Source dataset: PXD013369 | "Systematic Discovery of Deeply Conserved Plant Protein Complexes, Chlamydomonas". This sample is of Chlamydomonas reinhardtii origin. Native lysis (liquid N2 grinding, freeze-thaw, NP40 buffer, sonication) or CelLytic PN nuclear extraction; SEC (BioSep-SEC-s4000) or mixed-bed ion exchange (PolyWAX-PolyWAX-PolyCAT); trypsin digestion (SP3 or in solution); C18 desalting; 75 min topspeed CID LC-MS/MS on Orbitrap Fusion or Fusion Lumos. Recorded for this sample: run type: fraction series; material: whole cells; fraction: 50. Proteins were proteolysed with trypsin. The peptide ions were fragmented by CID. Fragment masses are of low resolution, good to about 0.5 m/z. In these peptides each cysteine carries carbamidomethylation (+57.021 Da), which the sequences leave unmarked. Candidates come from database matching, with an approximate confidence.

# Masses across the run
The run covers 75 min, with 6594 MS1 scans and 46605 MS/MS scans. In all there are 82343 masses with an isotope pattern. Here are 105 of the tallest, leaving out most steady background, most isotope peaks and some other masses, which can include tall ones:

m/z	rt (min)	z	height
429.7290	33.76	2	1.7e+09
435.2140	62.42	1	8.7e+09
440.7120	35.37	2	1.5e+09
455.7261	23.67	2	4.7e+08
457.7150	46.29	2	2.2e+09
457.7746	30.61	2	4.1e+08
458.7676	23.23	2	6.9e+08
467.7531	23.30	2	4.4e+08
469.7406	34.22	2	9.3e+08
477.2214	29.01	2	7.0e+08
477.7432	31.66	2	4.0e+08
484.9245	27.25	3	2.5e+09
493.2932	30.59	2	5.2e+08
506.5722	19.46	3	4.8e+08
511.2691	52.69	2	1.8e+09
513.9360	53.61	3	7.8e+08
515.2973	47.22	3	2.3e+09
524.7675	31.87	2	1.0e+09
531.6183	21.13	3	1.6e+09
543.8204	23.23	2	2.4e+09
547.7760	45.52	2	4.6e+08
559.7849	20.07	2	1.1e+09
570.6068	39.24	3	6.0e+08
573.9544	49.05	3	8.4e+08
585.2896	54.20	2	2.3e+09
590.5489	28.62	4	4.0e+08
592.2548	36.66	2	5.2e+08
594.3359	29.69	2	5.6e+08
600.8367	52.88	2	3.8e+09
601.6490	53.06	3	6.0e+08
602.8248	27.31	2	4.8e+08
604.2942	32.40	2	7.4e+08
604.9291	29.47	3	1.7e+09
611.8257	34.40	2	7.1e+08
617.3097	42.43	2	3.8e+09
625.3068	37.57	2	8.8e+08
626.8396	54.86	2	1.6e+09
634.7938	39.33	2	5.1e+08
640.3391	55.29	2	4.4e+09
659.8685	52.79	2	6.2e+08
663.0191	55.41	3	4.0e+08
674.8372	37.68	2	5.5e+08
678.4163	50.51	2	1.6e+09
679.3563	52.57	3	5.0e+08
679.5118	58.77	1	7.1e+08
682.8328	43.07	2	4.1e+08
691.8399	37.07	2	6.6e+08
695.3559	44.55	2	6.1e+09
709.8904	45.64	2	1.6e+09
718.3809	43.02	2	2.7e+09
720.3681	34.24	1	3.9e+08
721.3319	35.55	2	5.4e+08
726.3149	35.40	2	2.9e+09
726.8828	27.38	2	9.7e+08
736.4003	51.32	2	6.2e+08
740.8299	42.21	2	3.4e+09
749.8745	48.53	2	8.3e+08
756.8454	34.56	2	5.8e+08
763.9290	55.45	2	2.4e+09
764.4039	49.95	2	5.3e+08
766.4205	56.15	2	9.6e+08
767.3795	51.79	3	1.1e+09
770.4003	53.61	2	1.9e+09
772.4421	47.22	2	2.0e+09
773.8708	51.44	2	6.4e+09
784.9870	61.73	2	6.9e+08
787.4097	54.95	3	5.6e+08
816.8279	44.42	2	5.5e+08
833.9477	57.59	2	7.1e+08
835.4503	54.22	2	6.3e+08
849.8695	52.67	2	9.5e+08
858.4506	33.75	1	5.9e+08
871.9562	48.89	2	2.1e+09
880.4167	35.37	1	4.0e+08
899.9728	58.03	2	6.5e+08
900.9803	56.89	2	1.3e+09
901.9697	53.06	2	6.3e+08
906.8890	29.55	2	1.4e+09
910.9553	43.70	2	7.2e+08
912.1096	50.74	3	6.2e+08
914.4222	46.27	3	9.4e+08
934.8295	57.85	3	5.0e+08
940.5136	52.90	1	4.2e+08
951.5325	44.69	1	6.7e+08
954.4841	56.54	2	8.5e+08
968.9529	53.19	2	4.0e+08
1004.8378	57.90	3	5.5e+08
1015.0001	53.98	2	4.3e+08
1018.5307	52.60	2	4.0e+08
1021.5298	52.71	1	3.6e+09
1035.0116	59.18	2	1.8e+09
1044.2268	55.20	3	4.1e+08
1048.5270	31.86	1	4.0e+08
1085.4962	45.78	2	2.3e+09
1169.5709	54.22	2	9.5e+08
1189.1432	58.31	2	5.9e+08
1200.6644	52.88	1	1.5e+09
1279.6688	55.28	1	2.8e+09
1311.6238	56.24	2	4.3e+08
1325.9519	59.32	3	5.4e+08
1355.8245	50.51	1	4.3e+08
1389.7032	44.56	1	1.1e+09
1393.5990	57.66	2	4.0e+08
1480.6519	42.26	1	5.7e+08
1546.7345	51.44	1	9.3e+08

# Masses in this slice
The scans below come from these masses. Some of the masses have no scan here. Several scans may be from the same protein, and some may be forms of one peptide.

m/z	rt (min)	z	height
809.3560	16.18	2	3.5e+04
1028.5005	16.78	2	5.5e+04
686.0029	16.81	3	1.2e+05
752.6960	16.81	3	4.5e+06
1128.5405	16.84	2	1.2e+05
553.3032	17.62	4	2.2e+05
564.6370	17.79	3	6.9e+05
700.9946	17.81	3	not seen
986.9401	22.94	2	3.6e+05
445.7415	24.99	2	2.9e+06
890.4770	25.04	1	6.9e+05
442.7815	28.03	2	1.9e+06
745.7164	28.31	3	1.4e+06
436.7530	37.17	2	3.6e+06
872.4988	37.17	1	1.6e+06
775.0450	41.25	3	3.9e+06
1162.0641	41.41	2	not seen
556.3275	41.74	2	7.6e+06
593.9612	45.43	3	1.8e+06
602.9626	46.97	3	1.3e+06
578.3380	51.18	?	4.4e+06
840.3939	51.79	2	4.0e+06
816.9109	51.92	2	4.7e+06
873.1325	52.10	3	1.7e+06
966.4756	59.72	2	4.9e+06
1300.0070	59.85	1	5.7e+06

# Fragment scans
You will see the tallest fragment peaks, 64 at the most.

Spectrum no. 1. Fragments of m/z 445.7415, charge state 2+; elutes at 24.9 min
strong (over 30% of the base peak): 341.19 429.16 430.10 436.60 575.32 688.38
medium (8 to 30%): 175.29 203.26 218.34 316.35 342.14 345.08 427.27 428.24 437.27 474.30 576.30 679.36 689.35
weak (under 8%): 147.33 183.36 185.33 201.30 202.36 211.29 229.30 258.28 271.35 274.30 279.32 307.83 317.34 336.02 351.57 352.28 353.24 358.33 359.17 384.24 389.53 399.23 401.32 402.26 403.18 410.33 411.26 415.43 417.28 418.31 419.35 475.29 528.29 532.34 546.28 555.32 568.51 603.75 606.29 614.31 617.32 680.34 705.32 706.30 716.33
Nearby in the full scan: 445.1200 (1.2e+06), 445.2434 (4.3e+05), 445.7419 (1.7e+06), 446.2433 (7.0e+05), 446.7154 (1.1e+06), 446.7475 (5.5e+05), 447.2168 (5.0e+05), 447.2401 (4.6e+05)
Interpretation: AMLTEAVR 0.99
Protein: HTH La-type RNA-binding domain-containing protein (CHLRE_10g441200v5, A0A2K3DAI3)
Ion assignments:
175.29,y1
203.26,b2
274.30,y2
316.35,b3
345.08,y3 or y6²⁺
417.28,b4
436.60,precursor-H2O²⁺
474.30,y4
475.29,y4 M+1
546.28,b5
575.32,y5
576.30,y5 M+1
617.32,b6
688.38,y6
689.35,y6 M+1
716.33,b7

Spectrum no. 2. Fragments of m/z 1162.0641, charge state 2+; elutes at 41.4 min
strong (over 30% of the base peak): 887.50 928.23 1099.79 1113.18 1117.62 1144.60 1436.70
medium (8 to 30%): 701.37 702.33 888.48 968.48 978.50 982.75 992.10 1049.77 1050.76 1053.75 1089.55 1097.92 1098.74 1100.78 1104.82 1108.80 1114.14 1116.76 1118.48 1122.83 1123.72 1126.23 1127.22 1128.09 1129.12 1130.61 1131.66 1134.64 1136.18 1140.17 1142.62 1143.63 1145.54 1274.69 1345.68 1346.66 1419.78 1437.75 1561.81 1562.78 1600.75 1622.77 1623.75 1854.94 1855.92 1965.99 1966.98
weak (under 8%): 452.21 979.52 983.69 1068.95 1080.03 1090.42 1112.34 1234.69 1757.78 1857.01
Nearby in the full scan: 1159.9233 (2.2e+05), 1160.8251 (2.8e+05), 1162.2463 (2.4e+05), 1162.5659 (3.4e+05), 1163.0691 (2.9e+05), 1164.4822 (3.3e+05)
Interpretation: KPDQPPVTDAGQSDWPTLGDAK 0.99
Protein: HTH La-type RNA-binding domain-containing protein (CHLRE_10g441200v5, A0A2K3DAI3)
Ion assignments:
452.21,b4-NH3
701.37,y7
702.33,y7 M+1
887.50,y8
888.48,y8 M+1
928.23,y18²⁺
978.50,b9
979.52,b9 M+1
992.10,y19²⁺
1053.75,b20²⁺
1080.03,b21-H2O²⁺
1089.55,y10
1090.42,y10 M+1
1234.69,b12
1274.69,y12
1345.68,y13
1346.66,y13 M+1
1436.70,b14
1437.75,b14 M+1
1561.81,y15
1562.78,y15 M+1
1622.77,b15
1623.75,b15 M+1
1757.78,y17
1854.94,y18
1855.92,y18 M+1
1965.99,y19-NH3
1966.98,y19-NH3 M+1

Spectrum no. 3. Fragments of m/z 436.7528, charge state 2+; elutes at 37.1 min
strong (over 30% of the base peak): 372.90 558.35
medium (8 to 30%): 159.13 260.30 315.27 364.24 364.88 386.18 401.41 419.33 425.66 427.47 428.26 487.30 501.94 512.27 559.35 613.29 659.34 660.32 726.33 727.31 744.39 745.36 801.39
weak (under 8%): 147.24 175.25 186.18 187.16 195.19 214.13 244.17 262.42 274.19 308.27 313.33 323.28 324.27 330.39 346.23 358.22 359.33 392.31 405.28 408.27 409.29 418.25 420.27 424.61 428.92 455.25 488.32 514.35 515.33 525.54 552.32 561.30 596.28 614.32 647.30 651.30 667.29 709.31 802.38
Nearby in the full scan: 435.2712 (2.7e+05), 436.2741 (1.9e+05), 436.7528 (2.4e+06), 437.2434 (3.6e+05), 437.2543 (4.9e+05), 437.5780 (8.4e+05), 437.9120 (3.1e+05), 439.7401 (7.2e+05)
Interpretation: AGWAQVLK 0.99
Protein: HTH La-type RNA-binding domain-containing protein (CHLRE_10g441200v5, A0A2K3DAI3)
Ion assignments:
147.24,y1
159.13,Imm-W
244.17,y4²⁺
260.30,y2
315.27,b3
359.33,y3
372.90,y6²⁺
386.18,b4
401.41,y7²⁺
487.30,y4
488.32,y4 M+1
514.35,b5
558.35,y5
559.35,y5 M+1
596.28,b6-NH3
613.29,b6
614.32,b6 M+1
709.31,b7-NH3
726.33,b7
727.31,b7 M+1
744.39,y6
745.36,y6 M+1
801.39,y7
802.38,y7 M+1

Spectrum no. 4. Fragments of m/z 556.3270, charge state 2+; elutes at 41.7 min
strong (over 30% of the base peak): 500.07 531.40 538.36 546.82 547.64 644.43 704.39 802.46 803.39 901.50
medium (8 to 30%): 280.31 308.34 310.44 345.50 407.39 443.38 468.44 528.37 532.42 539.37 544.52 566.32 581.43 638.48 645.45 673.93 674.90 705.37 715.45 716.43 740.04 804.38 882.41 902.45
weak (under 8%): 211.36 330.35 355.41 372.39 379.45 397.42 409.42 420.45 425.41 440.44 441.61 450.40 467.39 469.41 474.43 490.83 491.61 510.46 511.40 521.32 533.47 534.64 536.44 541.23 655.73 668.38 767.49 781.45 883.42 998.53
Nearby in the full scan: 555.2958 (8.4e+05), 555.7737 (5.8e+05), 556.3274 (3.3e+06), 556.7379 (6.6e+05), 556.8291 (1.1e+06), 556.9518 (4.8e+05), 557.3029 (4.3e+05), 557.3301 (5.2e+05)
Interpretation: LPVSALGEGLR 0.99
Protein: HTH La-type RNA-binding domain-containing protein (CHLRE_10g441200v5, A0A2K3DAI3)
Ion assignments:
397.42,b4
450.40,b5-H2O
468.44,b5
469.41,b5 M+1
474.43,y4
500.07,y10²⁺
531.40,y5
532.42,y5 M+1
547.64,precursor-H2O²⁺
581.43,b6
638.48,b7
644.43,y6
645.45,y6 M+1
715.45,y7
716.43,y7 M+1
767.49,b8
802.46,y8
901.50,y9
902.45,y9 M+1
998.53,y10

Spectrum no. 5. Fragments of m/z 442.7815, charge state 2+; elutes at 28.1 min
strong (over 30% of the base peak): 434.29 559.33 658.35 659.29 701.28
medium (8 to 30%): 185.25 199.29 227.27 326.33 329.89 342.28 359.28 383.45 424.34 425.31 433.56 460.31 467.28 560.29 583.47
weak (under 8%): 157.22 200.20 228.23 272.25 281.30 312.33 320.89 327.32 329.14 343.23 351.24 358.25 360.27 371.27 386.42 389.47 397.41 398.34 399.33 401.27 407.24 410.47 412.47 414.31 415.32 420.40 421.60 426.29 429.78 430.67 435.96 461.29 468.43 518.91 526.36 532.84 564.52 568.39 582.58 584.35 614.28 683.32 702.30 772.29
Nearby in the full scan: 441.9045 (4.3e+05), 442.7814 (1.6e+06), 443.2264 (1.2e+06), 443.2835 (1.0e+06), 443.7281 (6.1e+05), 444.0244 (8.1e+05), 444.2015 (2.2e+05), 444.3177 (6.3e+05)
Interpretation: LIVVTPSR 0.99
Protein: HTH La-type RNA-binding domain-containing protein (CHLRE_10g441200v5, A0A2K3DAI3)
Ion assignments:
157.22,y1-H2O
199.29,a2
227.27,b2
326.33,b3
329.89,y6²⁺
342.28,y3-NH3
359.28,y3
360.27,y3 M+1
407.24,b4-H2O
425.31,b4
426.29,b4 M+1
433.56,precursor-H2O²⁺
460.31,y4
461.29,y4 M+1
526.36,b5
559.33,y5
560.29,y5 M+1
658.35,y6
659.29,y6 M+1

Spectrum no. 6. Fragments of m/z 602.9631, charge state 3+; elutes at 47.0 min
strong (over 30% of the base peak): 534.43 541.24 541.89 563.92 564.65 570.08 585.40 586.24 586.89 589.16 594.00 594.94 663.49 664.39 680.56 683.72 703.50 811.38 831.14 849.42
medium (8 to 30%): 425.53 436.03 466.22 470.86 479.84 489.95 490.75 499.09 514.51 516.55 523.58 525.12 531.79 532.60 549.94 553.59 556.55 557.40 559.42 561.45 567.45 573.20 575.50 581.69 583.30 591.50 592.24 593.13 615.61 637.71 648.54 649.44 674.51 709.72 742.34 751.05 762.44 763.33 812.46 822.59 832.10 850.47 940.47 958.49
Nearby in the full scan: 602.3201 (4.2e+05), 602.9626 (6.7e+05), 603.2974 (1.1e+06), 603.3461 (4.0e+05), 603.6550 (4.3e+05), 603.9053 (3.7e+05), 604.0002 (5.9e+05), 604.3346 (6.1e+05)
Interpretation: KQIDYYFSVENLCK 0.99
Protein: HTH La-type RNA-binding domain-containing protein (CHLRE_10g441200v5, A0A2K3DAI3)
Ion assignments:
425.53,y7²⁺
479.84,b7²⁺
499.09,y8²⁺
523.58,b8²⁺
534.43,y4
637.71,b10²⁺
648.54,b5
663.49,y5
664.39,y5 M+1
751.05,b12²⁺
762.44,y6
763.33,y6 M+1
811.38,b6
812.46,b6 M+1
831.14,b13²⁺
849.42,y7
850.47,y7 M+1
958.49,b7

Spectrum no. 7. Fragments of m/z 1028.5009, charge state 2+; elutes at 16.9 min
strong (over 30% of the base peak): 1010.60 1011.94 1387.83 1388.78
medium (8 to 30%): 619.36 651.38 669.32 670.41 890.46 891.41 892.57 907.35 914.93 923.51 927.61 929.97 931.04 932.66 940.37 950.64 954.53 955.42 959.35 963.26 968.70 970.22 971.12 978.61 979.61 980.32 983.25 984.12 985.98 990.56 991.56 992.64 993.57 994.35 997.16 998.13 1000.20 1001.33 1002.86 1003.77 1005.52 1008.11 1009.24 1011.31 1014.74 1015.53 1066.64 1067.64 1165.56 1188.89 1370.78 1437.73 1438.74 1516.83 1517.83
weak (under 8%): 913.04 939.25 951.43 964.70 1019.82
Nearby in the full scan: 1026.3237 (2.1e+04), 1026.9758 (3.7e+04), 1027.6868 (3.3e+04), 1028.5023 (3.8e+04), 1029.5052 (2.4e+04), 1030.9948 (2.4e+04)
Interpretation: PAAATKEPQGDVSNAPSNSSK 0.90
Protein: HTH La-type RNA-binding domain-containing protein (CHLRE_10g441200v5, A0A2K3DAI3)
Ion assignments:
619.36,y6
651.38,b7-H2O
669.32,b7
891.41,y9
980.32,y20²⁺
990.56,y10
991.56,y10 M+1
1019.82,precursor-H2O²⁺
1066.64,b11
1067.64,b11 M+1
1165.56,b12
1387.83,y14
1388.78,y14 M+1
1437.73,b15
1438.74,b15 M+1
1516.83,y15 or b16-H2O
1517.83,b16-NH3

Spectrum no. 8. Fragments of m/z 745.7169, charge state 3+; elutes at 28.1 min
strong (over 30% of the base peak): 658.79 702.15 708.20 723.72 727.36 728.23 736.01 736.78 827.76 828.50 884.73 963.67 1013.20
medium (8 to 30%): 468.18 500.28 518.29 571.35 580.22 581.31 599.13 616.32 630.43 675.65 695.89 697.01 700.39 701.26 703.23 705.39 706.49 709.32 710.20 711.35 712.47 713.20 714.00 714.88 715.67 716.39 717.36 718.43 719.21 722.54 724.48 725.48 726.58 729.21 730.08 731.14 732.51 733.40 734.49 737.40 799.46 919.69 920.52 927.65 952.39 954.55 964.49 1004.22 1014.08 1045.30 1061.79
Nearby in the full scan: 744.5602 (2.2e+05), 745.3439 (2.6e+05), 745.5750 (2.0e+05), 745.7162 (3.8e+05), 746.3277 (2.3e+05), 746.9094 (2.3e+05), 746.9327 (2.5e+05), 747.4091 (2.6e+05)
Interpretation: LPVSALGEGLRDGEEGGHKGEK 0.99
Protein: HTH La-type RNA-binding domain-containing protein (CHLRE_10g441200v5, A0A2K3DAI3)
Ion assignments:
468.18,b5
581.31,b6 or y5-NH3
706.49,y13²⁺
708.20,y21³⁺
712.47,y7
799.46,y15²⁺
827.76,y16²⁺
884.73,y17²⁺
963.67,y19²⁺
1013.20,y20²⁺
1045.30,b21²⁺
1061.79,y21²⁺

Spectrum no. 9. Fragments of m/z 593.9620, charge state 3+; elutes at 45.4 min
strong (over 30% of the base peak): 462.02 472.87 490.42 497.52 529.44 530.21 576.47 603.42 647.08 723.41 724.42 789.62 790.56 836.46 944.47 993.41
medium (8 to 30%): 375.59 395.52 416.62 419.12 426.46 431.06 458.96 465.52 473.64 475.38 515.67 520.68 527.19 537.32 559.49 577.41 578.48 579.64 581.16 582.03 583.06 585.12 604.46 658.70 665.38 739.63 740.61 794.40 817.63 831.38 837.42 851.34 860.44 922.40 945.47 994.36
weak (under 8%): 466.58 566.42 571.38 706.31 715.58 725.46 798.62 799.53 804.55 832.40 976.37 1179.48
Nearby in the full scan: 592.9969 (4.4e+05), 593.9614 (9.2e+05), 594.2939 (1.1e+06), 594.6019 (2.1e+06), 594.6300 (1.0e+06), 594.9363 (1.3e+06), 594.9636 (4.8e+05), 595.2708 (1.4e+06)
Interpretation: FQHPSYALLEENGFK 0.60
Protein: HTH La-type RNA-binding domain-containing protein (CHLRE_10g441200v5, A0A2K3DAI3), if the peptide is right
Ion assignments:
416.62,b7²⁺
419.12,y7²⁺
465.52,y4
472.87,b8²⁺
475.38,y8²⁺
529.44,b9²⁺
658.70,b11²⁺
715.58,b12²⁺
723.41,y6
724.42,y6 M+1
817.63,b14²⁺
831.38,b7
832.40,b7 M+1
836.46,y7
837.42,y7 M+1
944.47,b8
945.47,b8 M+1

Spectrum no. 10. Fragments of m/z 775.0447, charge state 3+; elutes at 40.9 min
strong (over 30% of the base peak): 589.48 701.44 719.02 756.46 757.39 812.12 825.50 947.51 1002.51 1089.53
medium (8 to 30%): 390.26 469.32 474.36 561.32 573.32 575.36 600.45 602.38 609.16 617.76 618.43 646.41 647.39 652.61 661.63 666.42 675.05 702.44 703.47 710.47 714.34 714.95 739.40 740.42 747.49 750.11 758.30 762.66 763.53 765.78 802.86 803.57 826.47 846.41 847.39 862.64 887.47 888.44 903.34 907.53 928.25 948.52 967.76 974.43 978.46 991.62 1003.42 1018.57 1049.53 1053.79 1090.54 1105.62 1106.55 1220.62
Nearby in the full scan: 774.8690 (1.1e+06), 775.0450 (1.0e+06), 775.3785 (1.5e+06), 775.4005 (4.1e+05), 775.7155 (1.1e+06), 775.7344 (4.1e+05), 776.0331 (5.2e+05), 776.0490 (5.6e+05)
Same neutral mass as scan 2, in a different charge state and at about the same time. The peaks in common include that scan's b9, b20²⁺, y7, y8, y10 and y18²⁺.
Interpretation: KPDQPPVTDAGQSDWPTLGDAK 0.99
Protein: HTH La-type RNA-binding domain-containing protein (CHLRE_10g441200v5, A0A2K3DAI3)
Ion assignments:
390.26,y4
469.32,b4
617.76,b12²⁺
646.41,b6-NH3
647.39,b6-NH3 M+1
661.63,b13²⁺
701.44,y7
702.44,y7 M+1
719.02,b14²⁺
812.12,b15²⁺
846.41,b8-NH3
847.39,b8-NH3 M+1
887.47,y8
888.44,y8 M+1
928.25,y18²⁺
967.76,b18²⁺
978.46,b9
1002.51,y9
1003.42,y9 M+1
1049.53,b10 or y20²⁺
1053.79,b20²⁺
1089.53,y10
1090.54,y10 M+1
1106.55,b11

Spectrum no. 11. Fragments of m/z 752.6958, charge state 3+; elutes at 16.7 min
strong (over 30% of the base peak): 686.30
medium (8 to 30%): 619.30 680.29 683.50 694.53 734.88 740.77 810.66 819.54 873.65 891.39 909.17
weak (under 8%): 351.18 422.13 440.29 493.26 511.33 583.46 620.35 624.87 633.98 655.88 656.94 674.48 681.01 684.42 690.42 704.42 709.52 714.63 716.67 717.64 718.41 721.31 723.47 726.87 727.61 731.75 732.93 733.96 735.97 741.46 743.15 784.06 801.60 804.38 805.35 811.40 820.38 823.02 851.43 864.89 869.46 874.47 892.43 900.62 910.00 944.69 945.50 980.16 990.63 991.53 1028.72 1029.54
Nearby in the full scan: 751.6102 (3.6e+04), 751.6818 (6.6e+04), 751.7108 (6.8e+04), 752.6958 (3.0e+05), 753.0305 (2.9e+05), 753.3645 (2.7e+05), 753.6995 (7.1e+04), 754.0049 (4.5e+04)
Relative to scan 7, the neutral mass is about 200.08 Da heavier. The two peak together, so the shorter may have broken off the longer in the ion source. Shared peaks include that scan's y6, y9 and y20²⁺. Moved by the same mass: scan 7's b7 to 869.46 (b9 here).
Interpretation: EAPAAATKEPQGDVSNAPSNSSK 0.99
Protein: HTH La-type RNA-binding domain-containing protein (CHLRE_10g441200v5, A0A2K3DAI3)
Ion assignments:
351.18,b4-H2O
440.29,b5
493.26,b6-H2O
511.33,b6
619.30,y6
620.35,y6 M+1
680.29,y21-H2O³⁺ or y21-NH3³⁺
683.50,b14²⁺
686.30,y21³⁺
690.42,y7
694.53,y14²⁺
726.87,b15²⁺
804.38,y8
805.35,y8 M+1
810.66,b17-H2O²⁺
819.54,b17²⁺
823.02,y16²⁺
851.43,b9-H2O
869.46,b9
873.65,y17²⁺
891.39,y9
892.43,y9 M+1
909.17,y18²⁺
980.16,y20²⁺

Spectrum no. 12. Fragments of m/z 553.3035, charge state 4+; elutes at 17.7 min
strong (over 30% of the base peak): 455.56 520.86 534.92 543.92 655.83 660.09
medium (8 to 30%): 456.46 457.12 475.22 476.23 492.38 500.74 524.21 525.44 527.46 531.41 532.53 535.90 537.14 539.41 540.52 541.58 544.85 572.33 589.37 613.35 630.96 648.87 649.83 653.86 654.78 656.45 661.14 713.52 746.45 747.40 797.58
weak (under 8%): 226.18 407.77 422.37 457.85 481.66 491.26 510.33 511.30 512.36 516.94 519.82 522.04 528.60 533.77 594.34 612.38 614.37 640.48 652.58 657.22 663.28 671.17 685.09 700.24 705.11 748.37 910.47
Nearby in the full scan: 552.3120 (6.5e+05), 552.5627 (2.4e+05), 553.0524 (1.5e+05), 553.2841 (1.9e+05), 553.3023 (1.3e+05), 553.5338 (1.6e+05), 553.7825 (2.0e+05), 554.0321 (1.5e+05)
Interpretation: DKPEAVKAEEKAPAATPQVTK picked at isotope +2 0.99
Protein: HTH La-type RNA-binding domain-containing protein (CHLRE_10g441200v5, A0A2K3DAI3)
Ion assignments:
226.18,b2-H2O
475.22,y4
492.38,y10²⁺
524.21,b5-NH3
572.33,y5
613.35,b11²⁺
648.87,b12²⁺
655.83,y19³⁺

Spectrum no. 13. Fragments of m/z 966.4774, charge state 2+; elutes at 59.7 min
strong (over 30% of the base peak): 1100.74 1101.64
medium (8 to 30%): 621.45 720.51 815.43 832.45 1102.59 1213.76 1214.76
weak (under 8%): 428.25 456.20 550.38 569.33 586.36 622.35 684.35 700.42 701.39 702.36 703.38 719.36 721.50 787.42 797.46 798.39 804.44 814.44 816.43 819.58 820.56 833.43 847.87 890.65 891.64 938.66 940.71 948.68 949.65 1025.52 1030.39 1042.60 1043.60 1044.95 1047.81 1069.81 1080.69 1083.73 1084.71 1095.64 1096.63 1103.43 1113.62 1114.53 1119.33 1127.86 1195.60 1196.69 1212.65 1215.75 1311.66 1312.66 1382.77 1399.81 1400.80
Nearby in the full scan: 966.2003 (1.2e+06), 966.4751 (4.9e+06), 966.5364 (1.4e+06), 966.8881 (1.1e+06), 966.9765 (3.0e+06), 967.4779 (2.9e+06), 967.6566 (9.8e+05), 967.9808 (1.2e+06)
Interpretation: MDDNGWIPLAVVANFNR 0.99
Protein: HTH La-type RNA-binding domain-containing protein (CHLRE_10g441200v5, A0A2K3DAI3)
Ion assignments:
550.38,y4
621.45,y5
622.35,y5 M+1
701.39,b6-H2O
702.36,b6-NH3
719.36,b6
720.51,y6
721.50,y6 M+1
804.44,a7
814.44,b7-H2O
815.43,b7-NH3
816.43,b7-NH3 M+1
819.58,y7
820.56,y7 M+1
832.45,b7
833.43,b7 M+1
890.65,y8
891.64,y8 M+1
1025.52,b9-NH3
1042.60,b9
1043.60,b9 M+1
1083.73,y10-NH3
1084.71,y10-NH3 M+1
1095.64,b10-H2O
1100.74,y10
1101.64,y10 M+1
1113.62,b10
1114.53,b10 M+1
1195.60,b11-NH3
1212.65,b11
1213.76,y11
1214.76,y11 M+1
1311.66,b12
1312.66,b12 M+1
1382.77,b13

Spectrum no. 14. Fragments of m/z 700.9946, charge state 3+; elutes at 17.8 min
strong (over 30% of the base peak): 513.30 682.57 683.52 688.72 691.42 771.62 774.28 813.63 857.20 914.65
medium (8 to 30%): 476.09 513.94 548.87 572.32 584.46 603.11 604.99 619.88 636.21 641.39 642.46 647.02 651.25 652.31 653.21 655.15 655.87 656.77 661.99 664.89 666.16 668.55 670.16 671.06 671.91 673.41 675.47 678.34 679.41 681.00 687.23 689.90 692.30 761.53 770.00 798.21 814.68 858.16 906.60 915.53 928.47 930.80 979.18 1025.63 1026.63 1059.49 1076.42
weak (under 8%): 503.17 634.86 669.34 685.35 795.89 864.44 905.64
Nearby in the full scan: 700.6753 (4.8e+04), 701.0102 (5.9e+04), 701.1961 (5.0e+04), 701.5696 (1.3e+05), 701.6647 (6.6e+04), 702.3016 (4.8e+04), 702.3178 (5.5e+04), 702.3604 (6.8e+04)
Interpretation: SGEDSSNDAAAAPPAEKADAVK 0.99
Protein: HTH La-type RNA-binding domain-containing protein (CHLRE_10g441200v5, A0A2K3DAI3)
Ion assignments:
476.09,b5
513.30,y10²⁺
548.87,y11²⁺
584.46,y12²⁺
619.88,y13²⁺
770.00,y16²⁺
774.28,b8-H2O
813.63,y17²⁺
857.20,y18²⁺
905.64,y19-H2O²⁺
914.65,y19²⁺
928.47,y9 or b20²⁺
979.18,y20²⁺
1025.63,y10
1026.63,y10 M+1
1076.42,b12

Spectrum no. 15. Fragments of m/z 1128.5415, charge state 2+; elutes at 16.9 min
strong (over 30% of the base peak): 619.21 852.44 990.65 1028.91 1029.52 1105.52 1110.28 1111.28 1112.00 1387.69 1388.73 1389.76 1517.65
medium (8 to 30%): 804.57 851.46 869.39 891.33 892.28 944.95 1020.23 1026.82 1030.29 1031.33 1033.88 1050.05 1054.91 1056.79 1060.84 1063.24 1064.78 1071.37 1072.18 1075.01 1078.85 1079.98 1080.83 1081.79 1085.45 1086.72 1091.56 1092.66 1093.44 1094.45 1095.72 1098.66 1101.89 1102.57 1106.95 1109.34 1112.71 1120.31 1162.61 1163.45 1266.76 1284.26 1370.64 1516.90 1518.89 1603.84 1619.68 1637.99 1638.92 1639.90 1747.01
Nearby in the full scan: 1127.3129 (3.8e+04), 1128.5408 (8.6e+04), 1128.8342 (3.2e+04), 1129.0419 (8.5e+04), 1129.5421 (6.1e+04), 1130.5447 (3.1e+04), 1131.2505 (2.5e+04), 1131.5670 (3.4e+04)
Same neutral mass as scan 11, in a different charge state and at about the same time. Recurring here: scan 11's b9, y6, y8 and y9.
Interpretation: EAPAAATKEPQGDVSNAPSNSSK 0.90
Protein: HTH La-type RNA-binding domain-containing protein (CHLRE_10g441200v5, A0A2K3DAI3)
Ion assignments:
619.21,y6
804.57,y8
851.46,b9-H2O
852.44,b9-NH3
869.39,b9
891.33,y9
990.65,y10
1028.91,y21²⁺
1105.52,y11
1162.61,y12
1163.45,y12 M+1
1266.76,b13
1370.64,y14-NH3
1387.69,y14
1516.90,y15
1619.68,b17-H2O

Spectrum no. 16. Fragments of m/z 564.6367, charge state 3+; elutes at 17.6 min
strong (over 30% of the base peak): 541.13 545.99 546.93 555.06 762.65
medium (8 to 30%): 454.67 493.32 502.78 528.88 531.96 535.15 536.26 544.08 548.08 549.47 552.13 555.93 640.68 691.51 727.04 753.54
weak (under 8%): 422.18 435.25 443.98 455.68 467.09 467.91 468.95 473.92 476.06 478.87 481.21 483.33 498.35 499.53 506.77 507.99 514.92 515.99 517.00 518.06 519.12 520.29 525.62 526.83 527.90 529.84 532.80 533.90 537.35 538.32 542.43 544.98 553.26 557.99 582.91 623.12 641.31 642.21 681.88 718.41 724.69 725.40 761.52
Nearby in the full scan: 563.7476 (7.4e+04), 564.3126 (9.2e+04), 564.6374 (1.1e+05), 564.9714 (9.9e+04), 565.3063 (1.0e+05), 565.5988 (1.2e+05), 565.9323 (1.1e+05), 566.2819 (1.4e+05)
Interpretation: APAATPQVTKDEPAPAK 0.95
Protein: HTH La-type RNA-binding domain-containing protein (CHLRE_10g441200v5, A0A2K3DAI3)
Ion assignments:
531.96,b11-H2O²⁺
541.13,b11²⁺ or y16³⁺
691.51,y13²⁺
727.04,y14²⁺
762.65,y15²⁺

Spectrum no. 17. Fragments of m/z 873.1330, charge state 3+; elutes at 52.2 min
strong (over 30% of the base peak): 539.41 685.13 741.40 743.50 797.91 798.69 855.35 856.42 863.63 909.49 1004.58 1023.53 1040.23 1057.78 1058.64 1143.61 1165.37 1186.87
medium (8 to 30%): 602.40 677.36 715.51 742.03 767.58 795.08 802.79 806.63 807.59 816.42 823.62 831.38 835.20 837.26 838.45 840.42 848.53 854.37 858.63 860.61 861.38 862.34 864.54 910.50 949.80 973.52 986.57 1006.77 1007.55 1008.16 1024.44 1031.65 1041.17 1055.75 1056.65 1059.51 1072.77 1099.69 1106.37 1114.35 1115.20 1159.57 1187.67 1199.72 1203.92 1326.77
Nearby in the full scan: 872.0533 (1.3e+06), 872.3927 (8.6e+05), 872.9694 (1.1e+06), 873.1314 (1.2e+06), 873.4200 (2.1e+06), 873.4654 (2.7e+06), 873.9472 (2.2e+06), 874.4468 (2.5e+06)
Interpretation: AQALADEAKEDLLLINPDASPPVAR 0.90
Protein: Translation initiation factor IF-3 (CHLRE_01g001550v5, A0A2K3E4Q0)
Ion assignments:
539.41,y5
685.13,b13²⁺
741.40,b14²⁺
797.91,b15²⁺
855.35,b16²⁺
860.61,y16²⁺
909.49,y9
910.50,y9 M+1
1023.53,y10
1024.44,y10 M+1
1040.23,b20²⁺
1186.87,b23²⁺

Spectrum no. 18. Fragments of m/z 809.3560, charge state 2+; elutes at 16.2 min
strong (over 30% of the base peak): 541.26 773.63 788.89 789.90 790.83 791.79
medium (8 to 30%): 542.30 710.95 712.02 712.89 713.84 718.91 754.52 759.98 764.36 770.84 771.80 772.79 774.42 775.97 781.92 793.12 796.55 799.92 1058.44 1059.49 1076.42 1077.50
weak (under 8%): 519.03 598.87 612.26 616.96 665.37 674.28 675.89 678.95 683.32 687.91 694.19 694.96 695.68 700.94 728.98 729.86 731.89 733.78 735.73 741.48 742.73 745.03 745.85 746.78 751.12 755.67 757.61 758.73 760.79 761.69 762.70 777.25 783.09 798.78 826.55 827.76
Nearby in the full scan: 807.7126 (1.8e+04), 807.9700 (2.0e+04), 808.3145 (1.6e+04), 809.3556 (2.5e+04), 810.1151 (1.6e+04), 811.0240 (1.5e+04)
Interpretation: SGEDSSNDAAAAPPAEK picked at isotope +1 0.70
Protein: HTH La-type RNA-binding domain-containing protein (CHLRE_10g441200v5, A0A2K3DAI3), if the peptide is right
Ion assignments:
541.26,y5
542.30,y5 M+1
612.26,y6
665.37,y7-H2O
683.32,y7
754.52,y8
755.67,y8 M+1
799.92,precursor-H2O²⁺
1058.44,b12-H2O
1076.42,b12
1077.50,b12 M+1

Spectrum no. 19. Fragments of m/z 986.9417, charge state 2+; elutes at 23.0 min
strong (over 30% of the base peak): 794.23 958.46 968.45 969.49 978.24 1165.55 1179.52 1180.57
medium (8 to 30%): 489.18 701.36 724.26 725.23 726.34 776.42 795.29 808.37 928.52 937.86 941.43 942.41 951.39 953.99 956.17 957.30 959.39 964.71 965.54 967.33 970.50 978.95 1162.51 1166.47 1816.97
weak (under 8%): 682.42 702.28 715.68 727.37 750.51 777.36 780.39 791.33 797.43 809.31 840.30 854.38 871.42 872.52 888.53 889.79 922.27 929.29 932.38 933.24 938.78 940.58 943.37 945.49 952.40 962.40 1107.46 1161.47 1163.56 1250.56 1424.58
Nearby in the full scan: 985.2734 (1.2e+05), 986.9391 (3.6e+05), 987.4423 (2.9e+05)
Interpretation: RGNYSTEGQADASSSWTR 0.90
Protein: HTH La-type RNA-binding domain-containing protein (CHLRE_10g441200v5, A0A2K3DAI3)
Ion assignments:
776.42,y7-H2O
780.39,a7
791.33,b7-NH3
794.23,y7
795.29,y7 M+1
808.37,b7
809.31,b7 M+1
871.42,y16-H2O²⁺
962.40,y9-H2O
978.24,precursor-H2O²⁺
1161.47,b11-H2O
1162.51,b11-NH3
1163.56,b11-NH3 M+1
1165.55,y11
1166.47,y11 M+1
1179.52,b11
1180.57,b11 M+1
1250.56,b12
1424.58,b14
1816.97,y17

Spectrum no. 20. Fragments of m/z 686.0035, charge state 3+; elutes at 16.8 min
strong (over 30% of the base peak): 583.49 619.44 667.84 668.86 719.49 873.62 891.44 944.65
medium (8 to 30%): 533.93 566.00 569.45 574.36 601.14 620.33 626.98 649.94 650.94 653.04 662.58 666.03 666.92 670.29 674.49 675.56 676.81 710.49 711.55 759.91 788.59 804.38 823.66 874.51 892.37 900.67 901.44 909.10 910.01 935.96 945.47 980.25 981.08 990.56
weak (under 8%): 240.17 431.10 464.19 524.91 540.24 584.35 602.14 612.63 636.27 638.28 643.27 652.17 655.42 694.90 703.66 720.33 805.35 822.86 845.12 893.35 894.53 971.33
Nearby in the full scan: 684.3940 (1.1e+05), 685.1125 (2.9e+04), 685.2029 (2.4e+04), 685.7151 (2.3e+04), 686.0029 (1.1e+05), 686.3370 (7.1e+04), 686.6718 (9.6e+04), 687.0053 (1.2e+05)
The same neutral mass as scan 7, at another charge and at about the same time. Recurring here: that scan's y6, y9, y10 and y20²⁺.
Interpretation: PAAATKEPQGDVSNAPSNSSK 0.99
Protein: HTH La-type RNA-binding domain-containing protein (CHLRE_10g441200v5, A0A2K3DAI3)
Ion assignments:
240.17,b3
524.91,b11-H2O²⁺
533.93,b11²⁺
540.24,b6
574.36,b12-H2O²⁺
583.49,b12²⁺
619.44,y6
620.33,y6 M+1
626.98,b13²⁺
710.49,b15-H2O²⁺
719.49,b15²⁺
804.38,y8
805.35,y8 M+1
822.86,y16²⁺
873.62,y17²⁺
891.44,y9
892.37,y9 M+1
909.10,y18²⁺
944.65,y19²⁺
980.25,y20²⁺
990.56,y10

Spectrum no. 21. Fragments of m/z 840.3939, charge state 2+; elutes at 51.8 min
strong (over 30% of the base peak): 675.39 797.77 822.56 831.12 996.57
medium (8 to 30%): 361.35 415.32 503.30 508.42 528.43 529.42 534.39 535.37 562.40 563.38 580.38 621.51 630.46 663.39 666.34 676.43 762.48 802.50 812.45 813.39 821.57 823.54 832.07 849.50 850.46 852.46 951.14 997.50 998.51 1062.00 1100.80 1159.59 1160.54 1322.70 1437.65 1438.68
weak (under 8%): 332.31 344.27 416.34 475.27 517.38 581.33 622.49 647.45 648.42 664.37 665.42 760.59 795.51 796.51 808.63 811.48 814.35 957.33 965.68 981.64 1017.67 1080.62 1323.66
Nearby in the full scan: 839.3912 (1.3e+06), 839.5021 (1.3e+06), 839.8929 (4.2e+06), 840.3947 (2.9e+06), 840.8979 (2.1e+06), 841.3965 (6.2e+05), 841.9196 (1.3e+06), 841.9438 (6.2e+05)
Interpretation: QIDYYFSVENLCK picked at isotope +1 0.99
Protein: HTH La-type RNA-binding domain-containing protein (CHLRE_10g441200v5, A0A2K3DAI3)
Ion assignments:
503.30,b4-NH3
517.38,y4-NH3
534.39,y4
580.38,y9²⁺
663.39,y5
664.37,y5 M+1
665.42,b5-H2O
666.34,b5-NH3
762.48,y6
812.45,b6-H2O
831.12,precursor-H2O²⁺
849.50,y7
850.46,y7 M+1
996.57,y8
997.50,y8 M+1
1159.59,y9
1160.54,y9 M+1
1322.70,y10
1323.66,y10 M+1
1437.65,y11
1438.68,y11 M+1

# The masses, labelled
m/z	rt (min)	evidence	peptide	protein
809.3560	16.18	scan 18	SGEDSSNDAAAAPPAEK picked at isotope +1 (uncertain)	HTH La-type RNA-binding domain-containing protein (A0A2K3DAI3), if the peptide is right
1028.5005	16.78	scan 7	PAAATKEPQGDVSNAPSNSSK	HTH La-type RNA-binding domain-containing protein (A0A2K3DAI3)
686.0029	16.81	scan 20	PAAATKEPQGDVSNAPSNSSK	HTH La-type RNA-binding domain-containing protein (A0A2K3DAI3)
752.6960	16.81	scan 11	EAPAAATKEPQGDVSNAPSNSSK	HTH La-type RNA-binding domain-containing protein (A0A2K3DAI3)
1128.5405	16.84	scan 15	EAPAAATKEPQGDVSNAPSNSSK	HTH La-type RNA-binding domain-containing protein (A0A2K3DAI3)
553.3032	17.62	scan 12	DKPEAVKAEEKAPAATPQVTK picked at isotope +2	HTH La-type RNA-binding domain-containing protein (A0A2K3DAI3)
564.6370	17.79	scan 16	APAATPQVTKDEPAPAK	HTH La-type RNA-binding domain-containing protein (A0A2K3DAI3)
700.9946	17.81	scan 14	SGEDSSNDAAAAPPAEKADAVK	HTH La-type RNA-binding domain-containing protein (A0A2K3DAI3)
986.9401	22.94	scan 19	RGNYSTEGQADASSSWTR	HTH La-type RNA-binding domain-containing protein (A0A2K3DAI3)
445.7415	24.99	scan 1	AMLTEAVR	HTH La-type RNA-binding domain-containing protein (A0A2K3DAI3)
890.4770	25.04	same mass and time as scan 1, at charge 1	AMLTEAVR	HTH La-type RNA-binding domain-containing protein (A0A2K3DAI3)
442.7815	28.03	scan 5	LIVVTPSR	HTH La-type RNA-binding domain-containing protein (A0A2K3DAI3)
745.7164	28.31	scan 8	LPVSALGEGLRDGEEGGHKGEK	HTH La-type RNA-binding domain-containing protein (A0A2K3DAI3)
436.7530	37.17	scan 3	AGWAQVLK	HTH La-type RNA-binding domain-containing protein (A0A2K3DAI3)
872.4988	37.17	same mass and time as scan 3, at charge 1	AGWAQVLK	HTH La-type RNA-binding domain-containing protein (A0A2K3DAI3)
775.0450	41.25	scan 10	KPDQPPVTDAGQSDWPTLGDAK	HTH La-type RNA-binding domain-containing protein (A0A2K3DAI3)
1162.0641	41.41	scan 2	KPDQPPVTDAGQSDWPTLGDAK	HTH La-type RNA-binding domain-containing protein (A0A2K3DAI3)
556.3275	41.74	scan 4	LPVSALGEGLR	HTH La-type RNA-binding domain-containing protein (A0A2K3DAI3)
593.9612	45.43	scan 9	FQHPSYALLEENGFK (uncertain)	HTH La-type RNA-binding domain-containing protein (A0A2K3DAI3), if the peptide is right
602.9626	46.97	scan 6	KQIDYYFSVENLCK	HTH La-type RNA-binding domain-containing protein (A0A2K3DAI3)
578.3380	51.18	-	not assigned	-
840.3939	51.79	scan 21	QIDYYFSVENLCK picked at isotope +1	HTH La-type RNA-binding domain-containing protein (A0A2K3DAI3)
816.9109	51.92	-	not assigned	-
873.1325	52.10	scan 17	AQALADEAKEDLLLINPDASPPVAR	Translation initiation factor IF-3 (A0A2K3E4Q0)
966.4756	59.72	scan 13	MDDNGWIPLAVVANFNR	HTH La-type RNA-binding domain-containing protein (A0A2K3DAI3)
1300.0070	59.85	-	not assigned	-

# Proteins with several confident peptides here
- Scans 1, 2, 3, 4, 5, 6, 7, 8, 10, 11, 12, 13, 14, 15, 16, 19, 20 and 21: 15 peptides of HTH La-type RNA-binding domain-containing protein (CHLRE_10g441200v5, A0A2K3DAI3). These scans cover residues 7-34, 36-43, 50-71, 81-103, 151-172, 218-239, 275-292, 417-438, 446-462 and 664-671 of its 1018 residues. Scans 9 and 18 may belong here too.